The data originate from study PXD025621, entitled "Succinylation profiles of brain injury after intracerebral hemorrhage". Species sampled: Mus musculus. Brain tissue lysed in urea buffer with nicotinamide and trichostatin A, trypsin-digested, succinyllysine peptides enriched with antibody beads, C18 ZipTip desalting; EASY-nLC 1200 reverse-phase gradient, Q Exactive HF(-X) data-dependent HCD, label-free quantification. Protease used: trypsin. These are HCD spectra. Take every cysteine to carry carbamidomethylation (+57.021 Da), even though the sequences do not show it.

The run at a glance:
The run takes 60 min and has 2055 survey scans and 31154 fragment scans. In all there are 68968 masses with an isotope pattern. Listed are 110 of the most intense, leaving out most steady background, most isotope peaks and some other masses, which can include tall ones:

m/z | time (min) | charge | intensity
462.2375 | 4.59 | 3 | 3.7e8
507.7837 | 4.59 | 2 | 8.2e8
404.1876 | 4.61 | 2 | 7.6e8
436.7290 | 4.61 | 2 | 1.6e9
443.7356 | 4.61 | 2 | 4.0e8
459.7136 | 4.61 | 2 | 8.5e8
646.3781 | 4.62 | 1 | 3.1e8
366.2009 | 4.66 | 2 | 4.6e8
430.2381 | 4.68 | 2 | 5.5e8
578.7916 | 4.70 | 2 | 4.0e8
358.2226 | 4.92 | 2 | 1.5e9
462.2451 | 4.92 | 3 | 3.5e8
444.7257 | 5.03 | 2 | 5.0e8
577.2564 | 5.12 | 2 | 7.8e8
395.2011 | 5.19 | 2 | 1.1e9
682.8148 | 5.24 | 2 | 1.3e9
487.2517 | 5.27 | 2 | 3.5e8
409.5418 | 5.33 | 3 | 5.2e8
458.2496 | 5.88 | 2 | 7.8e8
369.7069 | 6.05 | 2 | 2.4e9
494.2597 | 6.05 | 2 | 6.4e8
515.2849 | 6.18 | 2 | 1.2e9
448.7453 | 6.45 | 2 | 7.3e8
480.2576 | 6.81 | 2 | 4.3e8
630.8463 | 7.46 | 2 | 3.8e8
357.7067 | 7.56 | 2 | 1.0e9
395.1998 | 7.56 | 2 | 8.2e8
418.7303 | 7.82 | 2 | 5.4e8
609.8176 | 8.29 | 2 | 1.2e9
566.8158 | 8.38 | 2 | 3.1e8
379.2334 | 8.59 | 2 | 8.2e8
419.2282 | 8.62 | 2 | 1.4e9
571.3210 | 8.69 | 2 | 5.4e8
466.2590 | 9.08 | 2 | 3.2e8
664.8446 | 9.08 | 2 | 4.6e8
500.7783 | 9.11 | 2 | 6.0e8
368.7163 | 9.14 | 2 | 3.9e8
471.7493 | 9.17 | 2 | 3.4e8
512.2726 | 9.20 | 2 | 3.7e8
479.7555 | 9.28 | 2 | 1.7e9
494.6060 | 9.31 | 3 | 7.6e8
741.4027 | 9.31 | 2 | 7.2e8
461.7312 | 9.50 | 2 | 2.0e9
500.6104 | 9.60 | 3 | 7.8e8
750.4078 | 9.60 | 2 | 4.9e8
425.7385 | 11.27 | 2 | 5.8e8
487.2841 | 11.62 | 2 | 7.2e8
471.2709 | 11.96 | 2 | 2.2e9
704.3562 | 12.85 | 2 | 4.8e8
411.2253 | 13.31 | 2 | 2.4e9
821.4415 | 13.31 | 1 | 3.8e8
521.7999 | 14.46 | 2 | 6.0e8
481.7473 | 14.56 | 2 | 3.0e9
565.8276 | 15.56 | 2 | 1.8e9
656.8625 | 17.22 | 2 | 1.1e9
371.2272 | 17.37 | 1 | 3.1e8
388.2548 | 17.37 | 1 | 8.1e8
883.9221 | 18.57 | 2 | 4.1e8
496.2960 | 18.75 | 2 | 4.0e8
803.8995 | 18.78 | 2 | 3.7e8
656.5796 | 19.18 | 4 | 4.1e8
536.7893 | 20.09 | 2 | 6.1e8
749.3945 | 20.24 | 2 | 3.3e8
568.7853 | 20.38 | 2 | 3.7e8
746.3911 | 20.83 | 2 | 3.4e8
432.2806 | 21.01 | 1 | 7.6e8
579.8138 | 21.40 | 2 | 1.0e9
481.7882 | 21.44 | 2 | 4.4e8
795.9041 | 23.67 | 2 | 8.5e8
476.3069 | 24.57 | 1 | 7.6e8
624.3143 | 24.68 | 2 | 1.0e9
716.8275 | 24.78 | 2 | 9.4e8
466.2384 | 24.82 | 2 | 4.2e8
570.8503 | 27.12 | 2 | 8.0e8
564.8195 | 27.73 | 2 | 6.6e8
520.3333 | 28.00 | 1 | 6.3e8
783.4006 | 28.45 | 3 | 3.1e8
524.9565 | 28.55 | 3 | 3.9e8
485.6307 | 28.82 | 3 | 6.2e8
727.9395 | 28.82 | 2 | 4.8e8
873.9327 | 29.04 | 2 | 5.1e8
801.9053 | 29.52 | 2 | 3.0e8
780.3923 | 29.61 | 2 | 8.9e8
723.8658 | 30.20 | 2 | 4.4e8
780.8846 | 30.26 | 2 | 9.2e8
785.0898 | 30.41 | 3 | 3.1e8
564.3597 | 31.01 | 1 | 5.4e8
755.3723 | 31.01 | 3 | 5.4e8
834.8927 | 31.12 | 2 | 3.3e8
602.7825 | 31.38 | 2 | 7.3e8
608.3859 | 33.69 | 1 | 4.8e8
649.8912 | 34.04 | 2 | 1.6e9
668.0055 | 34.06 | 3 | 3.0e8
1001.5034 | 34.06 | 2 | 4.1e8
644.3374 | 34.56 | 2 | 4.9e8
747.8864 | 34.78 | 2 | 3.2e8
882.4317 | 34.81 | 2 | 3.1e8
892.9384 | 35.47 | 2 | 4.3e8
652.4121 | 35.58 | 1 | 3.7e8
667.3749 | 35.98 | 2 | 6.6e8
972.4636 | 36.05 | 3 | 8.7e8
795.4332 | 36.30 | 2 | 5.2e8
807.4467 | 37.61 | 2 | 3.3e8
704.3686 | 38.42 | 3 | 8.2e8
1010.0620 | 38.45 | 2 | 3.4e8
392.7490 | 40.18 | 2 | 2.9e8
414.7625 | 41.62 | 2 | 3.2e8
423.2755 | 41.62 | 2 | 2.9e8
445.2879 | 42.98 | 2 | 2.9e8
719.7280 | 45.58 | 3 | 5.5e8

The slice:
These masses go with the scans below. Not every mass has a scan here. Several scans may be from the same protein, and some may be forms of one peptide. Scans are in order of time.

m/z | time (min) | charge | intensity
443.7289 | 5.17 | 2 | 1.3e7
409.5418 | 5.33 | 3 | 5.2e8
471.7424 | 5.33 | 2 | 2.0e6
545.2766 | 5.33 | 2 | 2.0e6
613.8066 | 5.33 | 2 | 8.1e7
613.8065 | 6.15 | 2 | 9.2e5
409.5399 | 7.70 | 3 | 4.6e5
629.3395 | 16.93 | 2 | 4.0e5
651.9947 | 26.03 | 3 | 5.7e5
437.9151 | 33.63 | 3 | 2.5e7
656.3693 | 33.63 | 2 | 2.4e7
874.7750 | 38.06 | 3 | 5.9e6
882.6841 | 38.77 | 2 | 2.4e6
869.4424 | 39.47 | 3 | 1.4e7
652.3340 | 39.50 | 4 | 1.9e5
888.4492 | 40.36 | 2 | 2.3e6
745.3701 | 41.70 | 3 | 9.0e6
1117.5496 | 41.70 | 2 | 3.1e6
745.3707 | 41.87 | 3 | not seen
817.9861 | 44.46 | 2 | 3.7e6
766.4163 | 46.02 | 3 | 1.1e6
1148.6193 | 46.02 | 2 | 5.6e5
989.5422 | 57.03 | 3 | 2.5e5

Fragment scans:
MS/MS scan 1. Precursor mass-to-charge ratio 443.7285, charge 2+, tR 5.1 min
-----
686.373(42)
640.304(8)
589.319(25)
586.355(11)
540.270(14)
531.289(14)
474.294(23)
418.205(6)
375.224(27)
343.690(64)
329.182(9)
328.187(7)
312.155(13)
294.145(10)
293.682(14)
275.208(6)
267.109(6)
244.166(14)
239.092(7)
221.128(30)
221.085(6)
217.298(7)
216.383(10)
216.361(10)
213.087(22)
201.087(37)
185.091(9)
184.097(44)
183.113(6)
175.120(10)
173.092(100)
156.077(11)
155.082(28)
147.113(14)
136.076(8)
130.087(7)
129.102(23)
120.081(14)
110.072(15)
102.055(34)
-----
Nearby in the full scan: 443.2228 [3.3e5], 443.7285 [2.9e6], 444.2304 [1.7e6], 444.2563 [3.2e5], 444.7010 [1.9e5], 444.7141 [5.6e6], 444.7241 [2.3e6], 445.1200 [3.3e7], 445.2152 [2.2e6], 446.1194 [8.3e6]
Peptide call: AEPDVK[Succinyl]K
Certainty: high
Peak assignments: 147.113: y1, 375.224: y2, 474.294: y3, 589.319: y4, 686.373: y5, 343.690: y5++, 201.087: b2, 129.102: y1-H2O, 130.087: y1-NH3, 173.092: a2, 185.091: PD-CO internal, 213.087: PD internal, 312.155: PDV internal, 328.187: VK[Succinyl] internal, 540.270: PDVK[Succinyl] internal, 102.055: Imm-E

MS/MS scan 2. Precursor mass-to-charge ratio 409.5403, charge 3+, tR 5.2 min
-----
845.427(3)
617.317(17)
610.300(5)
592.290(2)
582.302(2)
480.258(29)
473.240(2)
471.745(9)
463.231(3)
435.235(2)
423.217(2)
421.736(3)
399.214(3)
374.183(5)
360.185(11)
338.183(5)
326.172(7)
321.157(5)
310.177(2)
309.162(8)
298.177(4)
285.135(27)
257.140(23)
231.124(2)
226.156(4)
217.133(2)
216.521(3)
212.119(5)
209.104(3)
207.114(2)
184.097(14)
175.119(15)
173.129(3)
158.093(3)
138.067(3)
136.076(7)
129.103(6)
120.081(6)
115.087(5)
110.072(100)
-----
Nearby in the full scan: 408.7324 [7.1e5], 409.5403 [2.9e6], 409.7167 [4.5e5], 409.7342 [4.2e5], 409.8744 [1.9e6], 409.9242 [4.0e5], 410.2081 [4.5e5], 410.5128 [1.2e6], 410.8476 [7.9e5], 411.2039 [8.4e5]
Peptide call: HFPK[Succinyl]HAAYR
Certainty: very high
Peak assignments: 175.119: y1, 338.183: y2, 480.258: y4, 617.317: y5, 309.162: y5++, 845.427: y6, 423.217: y6++, 471.745: y7++, 285.135: b2, 610.300: b4, 374.183: b5++, 158.093: y1-NH3, 321.157: y2-NH3, 463.231: y4-NH3, 592.290: b4-H2O, 257.140: a2, 582.302: a4, 209.104: HA internal, 298.177: PK[Succinyl]-CO internal, 326.172: PK[Succinyl] internal, 473.240: FPK[Succinyl] internal, 110.072: Imm-H, 120.081: Imm-F, 136.076: Imm-Y

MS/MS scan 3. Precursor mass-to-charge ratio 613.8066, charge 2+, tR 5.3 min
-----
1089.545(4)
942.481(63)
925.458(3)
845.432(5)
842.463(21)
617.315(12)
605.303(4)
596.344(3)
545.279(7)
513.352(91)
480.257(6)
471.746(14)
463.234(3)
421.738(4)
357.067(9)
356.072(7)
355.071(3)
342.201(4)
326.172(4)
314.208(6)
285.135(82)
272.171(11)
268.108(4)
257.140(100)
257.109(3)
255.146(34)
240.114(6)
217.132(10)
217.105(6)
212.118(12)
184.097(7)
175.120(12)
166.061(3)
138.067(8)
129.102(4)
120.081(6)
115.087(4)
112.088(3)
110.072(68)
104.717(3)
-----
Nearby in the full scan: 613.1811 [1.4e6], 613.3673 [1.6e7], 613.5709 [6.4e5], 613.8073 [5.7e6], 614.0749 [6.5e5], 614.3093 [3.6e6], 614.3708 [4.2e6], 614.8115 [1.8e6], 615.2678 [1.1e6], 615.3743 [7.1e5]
The same neutral mass as scan 2, at another charge and at about the same time. Recurring here: scan 2's b2, y1, y4, y5, y6 and y7++.
Peptide call: HFPK[Succinyl]HAAYR
Certainty: very high
Peak assignments: 175.120: y1, 480.257: y4, 617.315: y5, 845.432: y6, 942.481: y7, 471.746: y7++, 1089.545: y8, 545.279: y8++, 285.135: b2, 463.234: y4-NH3, 925.458: y7-NH3, 257.140: a2, 605.303: parent-NH3++, 326.172: PK[Succinyl] internal, 110.072: Imm-H, 112.088: Imm-R-NH3, 120.081: Imm-F

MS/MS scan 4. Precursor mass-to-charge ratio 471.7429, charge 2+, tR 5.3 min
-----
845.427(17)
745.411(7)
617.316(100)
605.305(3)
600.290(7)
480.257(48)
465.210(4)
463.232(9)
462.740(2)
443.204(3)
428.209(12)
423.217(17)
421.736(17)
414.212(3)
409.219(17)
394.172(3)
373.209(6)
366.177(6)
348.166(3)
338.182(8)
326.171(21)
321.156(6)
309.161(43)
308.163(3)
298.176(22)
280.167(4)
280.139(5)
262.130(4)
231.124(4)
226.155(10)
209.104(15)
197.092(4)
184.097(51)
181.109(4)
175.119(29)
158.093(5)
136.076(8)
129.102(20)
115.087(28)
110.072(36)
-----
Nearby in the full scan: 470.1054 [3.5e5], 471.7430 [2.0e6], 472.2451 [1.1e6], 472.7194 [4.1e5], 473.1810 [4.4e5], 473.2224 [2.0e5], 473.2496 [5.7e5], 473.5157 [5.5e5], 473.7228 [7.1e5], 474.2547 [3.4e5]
Relative to scan 3, the neutral mass is about 284.13 Da lighter. The two peak together, so the shorter may have broken off the longer in the ion source. The peaks in common include scan 3's y1, y4, y5 and y6.
Peptide call: PK[Succinyl]HAAYR
Certainty: high
Peak assignments: 175.119: y1, 338.182: y2, 409.219: y3, 480.257: y4, 617.316: y5, 309.161: y5++, 845.427: y6, 423.217: y6++, 326.171: b2, 463.232: b3, 605.305: b5, 158.093: y1-NH3, 321.156: y2-NH3, 600.290: y5-NH3, 308.163: b2-H2O, 298.176: a2, 462.740: parent-H2O++, 181.109: HA-CO internal, 209.104: HA internal, 280.139: HAA internal, 366.177: K[Succinyl]H internal, 443.204: HAAY internal, 110.072: Imm-H, 136.076: Imm-Y

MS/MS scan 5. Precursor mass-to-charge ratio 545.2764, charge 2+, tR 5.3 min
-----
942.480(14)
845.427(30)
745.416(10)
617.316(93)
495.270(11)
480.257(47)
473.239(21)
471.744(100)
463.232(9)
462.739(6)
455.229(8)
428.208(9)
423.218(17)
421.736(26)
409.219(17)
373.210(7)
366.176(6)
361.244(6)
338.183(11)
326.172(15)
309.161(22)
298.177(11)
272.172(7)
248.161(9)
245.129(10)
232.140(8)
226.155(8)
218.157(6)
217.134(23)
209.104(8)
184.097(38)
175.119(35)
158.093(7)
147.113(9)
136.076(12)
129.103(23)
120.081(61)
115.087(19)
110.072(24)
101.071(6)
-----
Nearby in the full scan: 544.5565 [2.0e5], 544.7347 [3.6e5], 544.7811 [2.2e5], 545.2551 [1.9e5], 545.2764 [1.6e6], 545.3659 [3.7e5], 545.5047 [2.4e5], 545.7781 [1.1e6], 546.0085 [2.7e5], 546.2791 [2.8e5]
Against scan 3, this peptide measures about 137.06 Da lighter. The two peak together, so the shorter may have broken off the longer in the ion source. The peaks in common include scan 3's y1, y4, y5, y6, y7 and y7++.
Peptide call: FPK[Succinyl]HAAYR
Certainty: high
Peak assignments: 175.119: y1, 338.183: y2, 409.219: y3, 480.257: y4, 617.316: y5, 309.161: y5++, 845.427: y6, 423.218: y6++, 942.480: y7, 471.744: y7++, 245.129: b2, 473.239: b3, 158.093: y1-NH3, 463.232: y4-NH3, 455.229: b3-H2O, 217.134: a2, 209.104: HA internal, 298.177: PK[Succinyl]-CO internal, 326.172: PK[Succinyl] internal, 366.176: K[Succinyl]H internal, 110.072: Imm-H, 120.081: Imm-F, 136.076: Imm-Y

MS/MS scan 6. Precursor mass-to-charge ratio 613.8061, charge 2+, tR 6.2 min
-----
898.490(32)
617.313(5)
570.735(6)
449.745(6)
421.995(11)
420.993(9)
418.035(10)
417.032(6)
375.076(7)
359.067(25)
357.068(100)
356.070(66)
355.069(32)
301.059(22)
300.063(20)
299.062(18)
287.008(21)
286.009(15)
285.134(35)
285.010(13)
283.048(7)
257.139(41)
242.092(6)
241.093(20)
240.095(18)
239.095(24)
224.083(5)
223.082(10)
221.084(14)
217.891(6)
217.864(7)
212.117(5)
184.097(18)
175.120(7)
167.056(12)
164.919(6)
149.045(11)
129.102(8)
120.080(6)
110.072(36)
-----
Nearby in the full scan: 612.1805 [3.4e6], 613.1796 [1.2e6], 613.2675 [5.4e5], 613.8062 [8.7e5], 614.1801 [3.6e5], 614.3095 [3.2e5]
The same precursor as scan 3. Recurring here: that scan's b2, y1 and y5.
Peptide call: HFPK[Succinyl]HAAYR
Certainty: high
Peak assignments: 175.120: y1, 617.313: y5, 285.134: b2, 257.139: a2, 110.072: Imm-H, 120.080: Imm-F

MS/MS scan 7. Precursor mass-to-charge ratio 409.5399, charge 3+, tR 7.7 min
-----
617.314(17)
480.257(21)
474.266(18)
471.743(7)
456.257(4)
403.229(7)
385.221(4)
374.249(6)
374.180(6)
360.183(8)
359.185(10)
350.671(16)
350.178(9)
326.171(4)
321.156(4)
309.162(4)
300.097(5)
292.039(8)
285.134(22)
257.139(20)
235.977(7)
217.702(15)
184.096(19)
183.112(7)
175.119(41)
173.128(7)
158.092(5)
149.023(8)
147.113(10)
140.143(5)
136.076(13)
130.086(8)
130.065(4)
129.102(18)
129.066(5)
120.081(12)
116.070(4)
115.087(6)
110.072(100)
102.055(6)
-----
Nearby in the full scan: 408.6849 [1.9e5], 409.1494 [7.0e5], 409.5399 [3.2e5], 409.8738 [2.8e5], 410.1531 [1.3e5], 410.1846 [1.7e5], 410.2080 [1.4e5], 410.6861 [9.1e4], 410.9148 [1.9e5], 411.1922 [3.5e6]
Same neutral mass as scan 6, in a different charge state, but 2 min later. Recurring here: scan 6's b2, y1 and y5.
Peptide call: HFPK[Succinyl]HAAYR
Certainty: very high
Peak assignments: 175.119: y1, 480.257: y4, 617.314: y5, 309.162: y5++, 471.743: y7++, 285.134: b2, 374.180: b5++, 158.092: y1-NH3, 321.156: y2-NH3, 257.139: a2, 326.171: PK[Succinyl] internal, 110.072: Imm-H, 120.081: Imm-F, 136.076: Imm-Y

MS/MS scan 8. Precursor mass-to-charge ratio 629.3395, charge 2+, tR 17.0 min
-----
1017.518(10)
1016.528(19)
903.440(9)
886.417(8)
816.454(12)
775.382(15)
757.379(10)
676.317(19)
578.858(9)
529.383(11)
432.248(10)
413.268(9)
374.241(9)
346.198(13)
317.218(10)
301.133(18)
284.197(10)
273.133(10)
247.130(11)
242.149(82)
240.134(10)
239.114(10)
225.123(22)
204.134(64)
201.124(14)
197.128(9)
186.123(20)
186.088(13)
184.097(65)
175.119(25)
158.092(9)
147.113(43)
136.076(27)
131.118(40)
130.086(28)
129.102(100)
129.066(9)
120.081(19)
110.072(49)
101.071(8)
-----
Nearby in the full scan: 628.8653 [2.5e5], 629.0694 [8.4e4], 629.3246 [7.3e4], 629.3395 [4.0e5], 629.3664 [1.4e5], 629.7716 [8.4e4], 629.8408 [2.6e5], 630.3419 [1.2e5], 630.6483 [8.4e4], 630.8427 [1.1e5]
Peptide call: LQIQVDEK[Succinyl]GK
Certainty: very high
Peak assignments: 147.113: y1, 204.134: y2, 432.248: y3, 676.317: y5, 775.382: y6, 903.440: y7, 1016.528: y8, 242.149: b2, 129.102: y1-H2O, 130.086: y1-NH3, 186.123: y2-H2O, 757.379: y6-H2O, 886.417: y7-NH3, 225.123: b2-NH3, 101.071: Imm-Q

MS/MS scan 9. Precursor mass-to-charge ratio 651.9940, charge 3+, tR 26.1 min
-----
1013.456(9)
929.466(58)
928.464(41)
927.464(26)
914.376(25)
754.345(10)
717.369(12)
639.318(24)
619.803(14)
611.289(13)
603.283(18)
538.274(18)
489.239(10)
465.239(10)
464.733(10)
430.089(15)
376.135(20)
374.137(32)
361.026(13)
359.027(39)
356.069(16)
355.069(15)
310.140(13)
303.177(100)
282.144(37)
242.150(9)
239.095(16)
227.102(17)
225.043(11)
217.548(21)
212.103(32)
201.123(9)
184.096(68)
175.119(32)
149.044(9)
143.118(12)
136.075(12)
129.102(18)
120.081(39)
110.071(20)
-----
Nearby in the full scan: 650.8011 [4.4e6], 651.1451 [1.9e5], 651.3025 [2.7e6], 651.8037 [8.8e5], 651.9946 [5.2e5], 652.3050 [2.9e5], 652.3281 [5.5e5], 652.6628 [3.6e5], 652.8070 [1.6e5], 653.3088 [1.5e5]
Peptide call: K[Succinyl]TTGLVGLAVCDTPHER
Certainty: high
Peak assignments: 175.119: y1, 538.274: y4, 639.318: y5, 754.345: y6, 914.376: y7, 1013.456: y8, 201.123: a1, 110.071: Imm-H

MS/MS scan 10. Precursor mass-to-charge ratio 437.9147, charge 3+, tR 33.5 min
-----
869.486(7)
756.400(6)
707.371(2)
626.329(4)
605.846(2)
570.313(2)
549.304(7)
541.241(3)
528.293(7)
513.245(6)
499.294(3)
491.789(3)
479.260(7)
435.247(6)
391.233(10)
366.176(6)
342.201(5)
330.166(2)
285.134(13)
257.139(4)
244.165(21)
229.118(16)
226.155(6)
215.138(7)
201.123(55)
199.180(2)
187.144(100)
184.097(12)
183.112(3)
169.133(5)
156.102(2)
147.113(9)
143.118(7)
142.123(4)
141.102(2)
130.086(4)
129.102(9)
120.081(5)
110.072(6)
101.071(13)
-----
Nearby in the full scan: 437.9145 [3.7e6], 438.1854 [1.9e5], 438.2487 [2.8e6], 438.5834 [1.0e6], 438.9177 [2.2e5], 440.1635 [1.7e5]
Peptide call: TLDILK[Succinyl]HFPK
Certainty: very high
Peak assignments: 147.113: y1, 244.165: y2, 391.233: y3, 528.293: y4, 756.400: y5, 869.486: y6, 435.247: y6++, 491.789: y7++, 549.304: y8++, 605.846: y9++, 215.138: b2, 330.166: b3, 129.102: y1-H2O, 130.086: y1-NH3, 226.155: y2-H2O, 187.144: a2, 201.123: LD-CO internal, 229.118: LD internal, 257.139: HF-CO internal, 285.134: HF internal, 342.201: LK[Succinyl] internal, 366.176: K[Succinyl]H internal, 479.260: LK[Succinyl]H internal, 513.245: K[Succinyl]HF internal, 570.313: DILK[Succinyl] internal, 626.329: LK[Succinyl]HF internal, 110.072: Imm-H, 120.081: Imm-F

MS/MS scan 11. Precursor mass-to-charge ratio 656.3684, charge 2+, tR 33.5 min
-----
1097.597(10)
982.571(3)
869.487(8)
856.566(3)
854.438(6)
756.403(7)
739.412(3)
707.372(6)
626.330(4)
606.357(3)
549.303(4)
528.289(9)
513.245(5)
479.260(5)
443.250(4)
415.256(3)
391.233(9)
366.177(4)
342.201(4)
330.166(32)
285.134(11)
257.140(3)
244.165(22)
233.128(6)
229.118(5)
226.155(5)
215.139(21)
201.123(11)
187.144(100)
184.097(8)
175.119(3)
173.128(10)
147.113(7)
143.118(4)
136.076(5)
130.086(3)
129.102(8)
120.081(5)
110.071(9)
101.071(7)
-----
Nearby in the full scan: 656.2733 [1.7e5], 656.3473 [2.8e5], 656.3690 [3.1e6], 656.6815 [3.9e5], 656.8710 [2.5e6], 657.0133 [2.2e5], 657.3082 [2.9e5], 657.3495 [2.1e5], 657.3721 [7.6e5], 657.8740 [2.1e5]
Same neutral mass as scan 10, in a different charge state and at about the same time. The peaks in common include scan 10's b3, y1, y2, y3, y4, y5, y6 and y8++.
Peptide call: TLDILK[Succinyl]HFPK
Certainty: very high
Peak assignments: 147.113: y1, 244.165: y2, 391.233: y3, 528.289: y4, 756.403: y5, 869.487: y6, 982.571: y7, 1097.597: y8, 549.303: y8++, 215.139: b2, 330.166: b3, 443.250: b4, 129.102: y1-H2O, 130.086: y1-NH3, 226.155: y2-H2O, 187.144: a2, 415.256: a4, 201.123: LD-CO internal, 229.118: LD internal, 257.140: HF-CO internal, 285.134: HF internal, 342.201: LK[Succinyl] internal, 366.177: K[Succinyl]H internal, 479.260: LK[Succinyl]H internal, 513.245: K[Succinyl]HF internal, 626.330: LK[Succinyl]HF internal, 110.071: Imm-H, 120.081: Imm-F

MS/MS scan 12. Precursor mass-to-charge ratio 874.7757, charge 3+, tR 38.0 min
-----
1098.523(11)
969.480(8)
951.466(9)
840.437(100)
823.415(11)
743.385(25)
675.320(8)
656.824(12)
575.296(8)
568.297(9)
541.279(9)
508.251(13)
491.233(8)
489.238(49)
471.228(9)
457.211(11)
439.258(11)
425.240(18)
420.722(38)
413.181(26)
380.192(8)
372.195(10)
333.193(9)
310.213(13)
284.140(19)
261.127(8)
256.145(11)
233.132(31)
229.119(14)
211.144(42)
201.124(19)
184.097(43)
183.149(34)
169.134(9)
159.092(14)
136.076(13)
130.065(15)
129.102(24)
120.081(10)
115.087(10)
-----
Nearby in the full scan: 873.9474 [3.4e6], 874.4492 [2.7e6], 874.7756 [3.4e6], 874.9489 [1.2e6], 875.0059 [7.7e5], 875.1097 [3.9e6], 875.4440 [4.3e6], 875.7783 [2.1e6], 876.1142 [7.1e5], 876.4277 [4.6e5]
Peptide call: M[Oxidation]LK[Succinyl]WKPWEPLVEEPPANQWK
Certainty: very high
Peak assignments: 333.193: y2, 575.296: y4, 743.385: y6, 372.195: y6++, 840.437: y7, 420.722: y7++, 969.480: y8, 1098.523: y9, 261.127: b2, 489.238: b3, 675.320: b4, 656.824: b9++, 129.102: y1-H2O, 823.415: y7-NH3, 951.466: y8-H2O, 425.240: b3-CH4SO, 471.228: b3-H2O, 233.132: a2, 183.149: PL-CO internal, 201.124: VE-CO internal, 211.144: PL internal, 229.119: VE internal, 256.145: PW-CO internal, 284.140: PW internal, 310.213: PLV internal, 380.192: PPAN internal, 413.181: PWE internal, 439.258: EPLV internal, 508.251: PPANQ internal, 541.279: KPWE internal, 568.297: PLVEE internal, 159.092: Imm-W

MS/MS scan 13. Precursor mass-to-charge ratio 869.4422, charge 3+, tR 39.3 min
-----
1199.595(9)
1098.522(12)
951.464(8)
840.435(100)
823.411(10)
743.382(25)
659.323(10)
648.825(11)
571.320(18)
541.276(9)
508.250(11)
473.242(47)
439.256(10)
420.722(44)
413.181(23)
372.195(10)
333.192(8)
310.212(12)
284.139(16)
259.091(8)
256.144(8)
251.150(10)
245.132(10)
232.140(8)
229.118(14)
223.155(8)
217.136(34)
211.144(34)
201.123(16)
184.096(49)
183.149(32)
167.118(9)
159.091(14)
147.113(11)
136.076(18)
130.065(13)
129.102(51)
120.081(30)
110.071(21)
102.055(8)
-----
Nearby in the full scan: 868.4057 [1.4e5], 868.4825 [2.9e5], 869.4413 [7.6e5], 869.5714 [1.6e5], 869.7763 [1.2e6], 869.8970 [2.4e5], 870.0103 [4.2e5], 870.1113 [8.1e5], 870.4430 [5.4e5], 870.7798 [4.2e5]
Relative to scan 12, the neutral mass is about 16.00 Da lighter. The peaks in common include scan 12's y2, y6, y6++, y7, y7++ and y9. Moved by the same mass, divided by the ion's charge: that scan's b2 to 245.132, b3 to 473.242, b4 to 659.323, b9++ to 648.825.
Peptide call: MLK[Succinyl]WKPWEPLVEEPPANQWK
Certainty: very high
Peak assignments: 147.113: y1, 333.192: y2, 743.382: y6, 372.195: y6++, 840.435: y7, 420.722: y7++, 1098.522: y9, 245.132: b2, 473.242: b3, 659.323: b4, 1199.595: b8, 648.825: b9++, 129.102: y1-H2O, 823.411: y7-NH3, 951.464: y8-H2O, 217.136: a2, 183.149: PL-CO internal, 201.123: VE-CO internal, 211.144: PL internal, 229.118: VE internal, 256.144: PW-CO internal, 259.091: EE internal, 284.139: PW internal, 310.212: PLV internal, 413.181: PWE internal, 439.256: EPLV internal, 508.250: PPANQ internal, 541.276: KPWE internal, 102.055: Imm-E, 159.091: Imm-W

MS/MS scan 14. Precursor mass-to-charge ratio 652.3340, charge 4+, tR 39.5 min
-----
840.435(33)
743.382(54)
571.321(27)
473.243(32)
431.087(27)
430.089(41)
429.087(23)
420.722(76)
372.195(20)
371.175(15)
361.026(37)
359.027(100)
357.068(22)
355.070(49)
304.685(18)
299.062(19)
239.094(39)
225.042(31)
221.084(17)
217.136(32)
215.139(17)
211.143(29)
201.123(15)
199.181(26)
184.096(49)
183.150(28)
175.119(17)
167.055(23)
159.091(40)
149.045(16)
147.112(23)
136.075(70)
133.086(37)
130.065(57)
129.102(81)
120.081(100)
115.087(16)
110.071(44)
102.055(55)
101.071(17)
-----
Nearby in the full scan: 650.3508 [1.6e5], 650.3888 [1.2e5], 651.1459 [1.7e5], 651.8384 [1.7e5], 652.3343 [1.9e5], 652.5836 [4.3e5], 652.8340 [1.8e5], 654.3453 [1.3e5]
The same neutral mass as scan 13, at another charge and at about the same time. Shared peaks include scan 13's b3, y1, y6, y6++, y7 and y7++.
Peptide call: MLK[Succinyl]WKPWEPLVEEPPANQWK
Certainty: low
Lower-ranked matches: MLKWK[Succinyl]PWEPLVEEPPANQWK, very low
Peak assignments for the leading candidate: 147.112: y1, 743.382: y6, 372.195: y6++, 840.435: y7, 420.722: y7++, 473.243: b3, 129.102: y1-H2O, 217.136: a2, 101.071: Imm-Q, 102.055: Imm-E, 159.091: Imm-W

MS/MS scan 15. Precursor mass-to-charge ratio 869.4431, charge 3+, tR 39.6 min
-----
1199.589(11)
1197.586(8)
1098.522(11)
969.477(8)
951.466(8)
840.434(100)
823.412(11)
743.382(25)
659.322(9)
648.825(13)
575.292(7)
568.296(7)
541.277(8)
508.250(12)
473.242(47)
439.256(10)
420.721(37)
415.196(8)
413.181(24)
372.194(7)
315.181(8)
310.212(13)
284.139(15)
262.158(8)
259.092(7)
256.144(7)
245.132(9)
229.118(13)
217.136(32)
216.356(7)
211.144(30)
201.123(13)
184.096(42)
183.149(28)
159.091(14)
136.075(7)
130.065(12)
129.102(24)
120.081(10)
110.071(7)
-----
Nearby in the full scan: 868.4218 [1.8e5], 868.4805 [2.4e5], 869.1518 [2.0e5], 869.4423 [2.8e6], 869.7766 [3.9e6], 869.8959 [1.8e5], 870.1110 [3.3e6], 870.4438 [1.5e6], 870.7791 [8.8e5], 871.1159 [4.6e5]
Same precursor as scan 13 and at about the same time. Shared peaks include that scan's b4, b8, b9++, y6, y6++, y7, y7++ and y9.
Peptide call: MLK[Succinyl]WKPWEPLVEEPPANQWK
Certainty: very high
Peak assignments: 575.292: y4, 743.382: y6, 372.194: y6++, 840.434: y7, 420.721: y7++, 969.477: y8, 1098.522: y9, 1197.586: y10, 245.132: b2, 473.242: b3, 659.322: b4, 1199.589: b8, 648.825: b9++, 129.102: y1-H2O, 315.181: y2-H2O, 823.412: y7-NH3, 951.466: y8-H2O, 217.136: a2, 183.149: PL-CO internal, 201.123: VE-CO internal, 211.144: PL internal, 229.118: VE internal, 256.144: PW-CO internal, 259.092: EE internal, 284.139: PW internal, 310.212: PLV internal, 413.181: PWE internal, 415.196: K[Succinyl]W internal, 439.256: EPLV internal, 508.250: PPANQ internal, 541.277: KPWE internal, 568.296: PLVEE internal, 159.091: Imm-W

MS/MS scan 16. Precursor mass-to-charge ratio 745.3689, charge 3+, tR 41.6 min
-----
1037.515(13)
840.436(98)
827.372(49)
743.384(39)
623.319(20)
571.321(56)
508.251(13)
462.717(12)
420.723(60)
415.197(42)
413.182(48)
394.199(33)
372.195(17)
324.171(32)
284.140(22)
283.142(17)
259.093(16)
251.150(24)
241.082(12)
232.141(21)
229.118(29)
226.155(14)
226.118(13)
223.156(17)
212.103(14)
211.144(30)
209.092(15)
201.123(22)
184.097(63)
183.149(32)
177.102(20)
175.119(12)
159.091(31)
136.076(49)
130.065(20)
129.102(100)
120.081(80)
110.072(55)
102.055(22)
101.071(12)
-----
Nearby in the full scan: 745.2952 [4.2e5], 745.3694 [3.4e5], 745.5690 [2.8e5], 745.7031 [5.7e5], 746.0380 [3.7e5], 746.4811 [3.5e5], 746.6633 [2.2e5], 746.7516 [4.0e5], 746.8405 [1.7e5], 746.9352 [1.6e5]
Relative to scan 13, the neutral mass is about 372.22 Da lighter. Shared peaks include that scan's y6, y6++, y7 and y7++. Shifted by that mass, divided by the ion's charge: that scan's b8 to 827.372 (b5 here), b9++ to 462.717 (b6++ here).
Peptide call: WK[Succinyl]PWEPLVEEPPANQWK
Certainty: high
Peak assignments: 743.384: y6, 372.195: y6++, 840.436: y7, 420.723: y7++, 415.197: b2, 827.372: b5, 462.717: b6++, 1037.515: b7, 129.102: y1-H2O, 283.142: PAN internal, 413.182: PWE internal, 508.251: PPANQ internal, 623.319: PWEPL internal, 101.071: Imm-Q, 102.055: Imm-E, 159.091: Imm-W

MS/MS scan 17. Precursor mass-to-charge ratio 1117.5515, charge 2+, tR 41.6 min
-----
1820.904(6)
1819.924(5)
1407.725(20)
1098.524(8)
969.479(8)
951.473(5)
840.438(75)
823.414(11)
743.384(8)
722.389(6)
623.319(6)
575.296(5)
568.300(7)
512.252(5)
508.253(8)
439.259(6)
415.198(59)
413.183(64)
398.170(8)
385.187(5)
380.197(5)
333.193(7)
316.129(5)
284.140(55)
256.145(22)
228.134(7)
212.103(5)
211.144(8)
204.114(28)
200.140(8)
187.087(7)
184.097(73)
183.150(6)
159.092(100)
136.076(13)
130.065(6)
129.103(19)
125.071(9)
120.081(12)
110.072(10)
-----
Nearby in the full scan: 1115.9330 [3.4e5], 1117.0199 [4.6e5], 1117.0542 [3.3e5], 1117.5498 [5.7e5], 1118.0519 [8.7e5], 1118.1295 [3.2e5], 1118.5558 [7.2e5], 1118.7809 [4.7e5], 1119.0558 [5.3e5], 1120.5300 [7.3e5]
The same neutral mass as scan 16, at another charge and at about the same time. Recurring here: that scan's b2, y6 and y7.
Peptide call: WK[Succinyl]PWEPLVEEPPANQWK
Certainty: very high
Peak assignments: 333.193: y2, 575.296: y4, 743.384: y6, 840.438: y7, 969.479: y8, 1098.524: y9, 1407.725: y12, 415.198: b2, 512.252: b3, 129.103: y1-H2O, 823.414: y7-NH3, 398.170: b2-NH3, 183.150: PL-CO internal, 211.144: PL internal, 256.145: PW-CO internal, 284.140: PW internal, 316.129: WE internal, 413.183: PWE internal, 439.259: EPLV internal, 508.253: PPANQ internal, 568.300: PLVEE internal, 623.319: PWEPL internal, 722.389: PWEPLV internal, 159.092: Imm-W

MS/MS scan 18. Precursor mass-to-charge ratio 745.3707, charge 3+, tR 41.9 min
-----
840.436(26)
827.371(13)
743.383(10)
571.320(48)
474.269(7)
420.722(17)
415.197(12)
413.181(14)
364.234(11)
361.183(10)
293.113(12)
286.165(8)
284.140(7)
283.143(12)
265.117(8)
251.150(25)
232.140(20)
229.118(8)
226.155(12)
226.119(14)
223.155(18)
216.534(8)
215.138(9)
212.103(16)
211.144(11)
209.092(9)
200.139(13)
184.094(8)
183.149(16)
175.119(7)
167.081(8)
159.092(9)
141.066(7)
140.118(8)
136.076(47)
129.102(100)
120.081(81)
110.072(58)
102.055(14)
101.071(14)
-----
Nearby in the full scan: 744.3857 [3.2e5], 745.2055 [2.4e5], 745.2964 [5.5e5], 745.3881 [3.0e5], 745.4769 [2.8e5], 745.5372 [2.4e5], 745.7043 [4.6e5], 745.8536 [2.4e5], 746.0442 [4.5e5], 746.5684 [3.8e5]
The same neutral mass as scan 17, at another charge and at about the same time. The peaks in common include that scan's b2, y6 and y7.
Peptide call: WK[Succinyl]PWEPLVEEPPANQWK
Certainty: high
Peak assignments: 743.383: y6, 840.436: y7, 420.722: y7++, 415.197: b2, 827.371: b5, 129.102: y1-H2O, 101.071: Imm-Q, 102.055: Imm-E, 159.092: Imm-W

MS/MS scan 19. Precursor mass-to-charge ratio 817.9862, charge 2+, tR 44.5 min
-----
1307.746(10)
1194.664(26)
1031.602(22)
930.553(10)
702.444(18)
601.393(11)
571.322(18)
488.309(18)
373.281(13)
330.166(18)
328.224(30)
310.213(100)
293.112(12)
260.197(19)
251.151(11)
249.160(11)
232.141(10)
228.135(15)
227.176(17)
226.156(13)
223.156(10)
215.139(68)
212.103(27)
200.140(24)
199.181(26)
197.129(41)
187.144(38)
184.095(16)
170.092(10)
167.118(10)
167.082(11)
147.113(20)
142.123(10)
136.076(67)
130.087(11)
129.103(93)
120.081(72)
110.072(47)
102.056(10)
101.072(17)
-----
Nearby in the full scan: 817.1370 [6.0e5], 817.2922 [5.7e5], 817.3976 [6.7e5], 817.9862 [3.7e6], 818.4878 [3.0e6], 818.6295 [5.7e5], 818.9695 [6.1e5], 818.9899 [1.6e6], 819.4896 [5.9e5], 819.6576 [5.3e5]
Peptide call: LTILYTK[Succinyl]TLDILK
Certainty: very high
Peak assignments: 147.113: y1, 260.197: y2, 373.281: y3, 488.309: y4, 601.393: y5, 702.444: y6, 930.553: y7, 1031.602: y8, 1194.664: y9, 1307.746: y10, 215.139: b2, 328.224: b3, 129.103: y1-H2O, 130.087: y1-NH3, 197.129: b2-H2O, 310.213: b3-H2O, 187.144: a2, 199.181: IL-CO internal, 227.176: IL internal, 330.166: TK[Succinyl] internal, 136.076: Imm-Y

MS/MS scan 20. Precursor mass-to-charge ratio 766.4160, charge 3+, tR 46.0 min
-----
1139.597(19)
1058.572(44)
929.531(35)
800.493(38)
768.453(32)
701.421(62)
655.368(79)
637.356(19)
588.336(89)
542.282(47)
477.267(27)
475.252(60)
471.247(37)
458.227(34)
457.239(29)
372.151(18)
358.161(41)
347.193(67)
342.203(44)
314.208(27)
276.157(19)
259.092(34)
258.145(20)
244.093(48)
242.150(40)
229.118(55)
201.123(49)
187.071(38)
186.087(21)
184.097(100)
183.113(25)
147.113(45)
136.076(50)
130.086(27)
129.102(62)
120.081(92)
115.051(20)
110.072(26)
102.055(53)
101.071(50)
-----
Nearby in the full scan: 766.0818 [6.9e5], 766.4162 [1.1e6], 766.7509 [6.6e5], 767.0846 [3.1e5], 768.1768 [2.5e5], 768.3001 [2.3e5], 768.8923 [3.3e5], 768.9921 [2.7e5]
Peptide call: K[Succinyl]LEALLQGGEVEEVILQAEK selected as M+1
Certainty: high
Peak assignments: 147.113: y1, 276.157: y2, 347.193: y3, 475.252: y4, 588.336: y5, 701.421: y6, 800.493: y7, 929.531: y8, 1058.572: y9, 342.203: b2, 471.247: b3, 542.282: b4, 655.368: b5, 768.453: b6, 477.267: b8++, 1139.597: b10, 129.102: y1-H2O, 130.086: y1-NH3, 258.145: y2-H2O, 457.239: y4-H2O, 458.227: y4-NH3, 637.356: b5-H2O, 201.123: a1, 314.208: a2, 115.051: GG internal, 186.087: QG internal, 187.071: GE internal, 229.118: EV internal, 242.150: LQ internal, 244.093: GGE internal, 259.092: EE internal, 358.161: EVE internal, 372.151: QGGE internal, 101.071: Imm-Q, 102.055: Imm-E

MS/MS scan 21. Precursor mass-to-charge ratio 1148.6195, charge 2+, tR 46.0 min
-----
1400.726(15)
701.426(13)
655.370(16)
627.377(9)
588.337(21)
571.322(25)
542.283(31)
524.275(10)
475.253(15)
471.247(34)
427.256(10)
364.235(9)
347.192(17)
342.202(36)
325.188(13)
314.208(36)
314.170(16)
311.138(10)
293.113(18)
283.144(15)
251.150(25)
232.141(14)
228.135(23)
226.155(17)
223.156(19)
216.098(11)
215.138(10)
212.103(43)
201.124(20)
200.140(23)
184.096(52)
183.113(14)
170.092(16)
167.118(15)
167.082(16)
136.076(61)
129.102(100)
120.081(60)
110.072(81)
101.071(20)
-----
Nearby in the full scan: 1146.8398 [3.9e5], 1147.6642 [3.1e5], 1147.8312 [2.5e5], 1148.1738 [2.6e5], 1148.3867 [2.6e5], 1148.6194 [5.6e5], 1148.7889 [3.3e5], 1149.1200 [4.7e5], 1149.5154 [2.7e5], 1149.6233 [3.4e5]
Peptide call: K[Succinyl]LEALLQGGEVEEVILQAEK
Certainty: high
Peak assignments: 347.192: y3, 475.253: y4, 588.337: y5, 701.426: y6, 1400.726: y13, 342.202: b2, 471.247: b3, 542.283: b4, 655.370: b5, 129.102: y1-H2O, 524.275: b4-H2O, 201.124: a1, 314.208: a2, 627.377: a5, 314.170: LEA internal, 427.256: LEAL internal, 101.071: Imm-Q

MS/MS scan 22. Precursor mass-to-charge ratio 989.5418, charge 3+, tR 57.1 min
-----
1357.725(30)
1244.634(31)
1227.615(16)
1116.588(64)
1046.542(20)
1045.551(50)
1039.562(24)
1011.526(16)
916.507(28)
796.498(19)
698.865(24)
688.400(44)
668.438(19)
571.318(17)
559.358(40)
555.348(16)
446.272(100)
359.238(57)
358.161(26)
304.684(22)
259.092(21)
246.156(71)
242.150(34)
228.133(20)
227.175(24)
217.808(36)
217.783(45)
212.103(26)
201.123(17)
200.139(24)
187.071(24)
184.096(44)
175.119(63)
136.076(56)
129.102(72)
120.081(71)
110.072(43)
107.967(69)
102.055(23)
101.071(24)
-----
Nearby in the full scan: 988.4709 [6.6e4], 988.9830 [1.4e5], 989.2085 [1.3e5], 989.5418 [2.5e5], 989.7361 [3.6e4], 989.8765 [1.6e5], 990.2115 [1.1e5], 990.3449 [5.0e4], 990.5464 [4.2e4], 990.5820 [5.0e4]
Peptide call: KLEALLQGGEVEEVILQAEK[Succinyl]ELSLAR selected as M+1
Certainty: high
Peak assignments: 175.119: y1, 246.156: y2, 359.238: y3, 446.272: y4, 559.358: y5, 688.400: y6, 916.507: y7, 1045.551: y8, 1116.588: y9, 1244.634: y10, 1357.725: y11, 555.348: b5, 668.438: b6, 796.498: b7, 1039.562: b10, 698.865: b13++, 1227.615: y10-NH3, 187.071: GE internal, 201.123: LS internal, 227.175: LL internal, 242.150: LQ internal, 259.092: EE internal, 358.161: EK[Succinyl] internal, 101.071: Imm-Q, 102.055: Imm-E

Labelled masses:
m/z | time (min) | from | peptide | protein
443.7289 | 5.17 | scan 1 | AEPDVK[Succinyl]K | Ndufa5
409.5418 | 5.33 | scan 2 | HFPK[Succinyl]HAAYR | Ndufa5
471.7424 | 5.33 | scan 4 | PK[Succinyl]HAAYR | Ndufa5
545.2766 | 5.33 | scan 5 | FPK[Succinyl]HAAYR | Ndufa5
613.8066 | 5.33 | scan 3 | HFPK[Succinyl]HAAYR | Ndufa5
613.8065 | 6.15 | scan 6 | HFPK[Succinyl]HAAYR | Ndufa5
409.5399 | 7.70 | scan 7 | HFPK[Succinyl]HAAYR | Ndufa5
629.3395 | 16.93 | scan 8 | LQIQVDEK[Succinyl]GK | Iscu
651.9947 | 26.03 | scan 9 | K[Succinyl]TTGLVGLAVCDTPHER | Ndufa5
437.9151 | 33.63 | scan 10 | TLDILK[Succinyl]HFPK | Ndufa5
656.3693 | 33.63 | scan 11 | TLDILK[Succinyl]HFPK | Ndufa5
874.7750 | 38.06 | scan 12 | M[Oxidation]LK[Succinyl]WKPWEPLVEEPPANQWK | Ndufa5
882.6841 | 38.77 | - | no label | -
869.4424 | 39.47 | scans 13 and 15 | MLK[Succinyl]WKPWEPLVEEPPANQWK | Ndufa5
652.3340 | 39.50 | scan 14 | MLK[Succinyl]WKPWEPLVEEPPANQWK (uncertain) | Ndufa5, if the peptide is right
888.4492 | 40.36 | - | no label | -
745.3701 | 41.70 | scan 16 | WK[Succinyl]PWEPLVEEPPANQWK | Ndufa5
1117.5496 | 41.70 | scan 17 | WK[Succinyl]PWEPLVEEPPANQWK | Ndufa5
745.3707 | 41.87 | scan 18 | WK[Succinyl]PWEPLVEEPPANQWK | Ndufa5
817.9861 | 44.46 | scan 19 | LTILYTK[Succinyl]TLDILK | Ndufa5
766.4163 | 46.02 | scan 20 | K[Succinyl]LEALLQGGEVEEVILQAEK selected as M+1 | Ndufa5
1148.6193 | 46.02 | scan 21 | K[Succinyl]LEALLQGGEVEEVILQAEK | Ndufa5
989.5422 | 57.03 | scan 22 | KLEALLQGGEVEEVILQAEK[Succinyl]ELSLAR selected as M+1 | Ndufa5

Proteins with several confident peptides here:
- Scans 1, 2, 3, 4, 5, 6, 7, 9, 10, 11, 12, 13, 15, 16, 17, 18, 19, 20, 21 and 22: 11 peptides of NADH dehydrogenase [ubiquinone] 1 alpha subcomplex subunit 5 (Ndufa5, Q9CPP6). These scans cover residues 7-45, 61-92 and 94-113 of its 116 residues. Scan 14 may belong here too.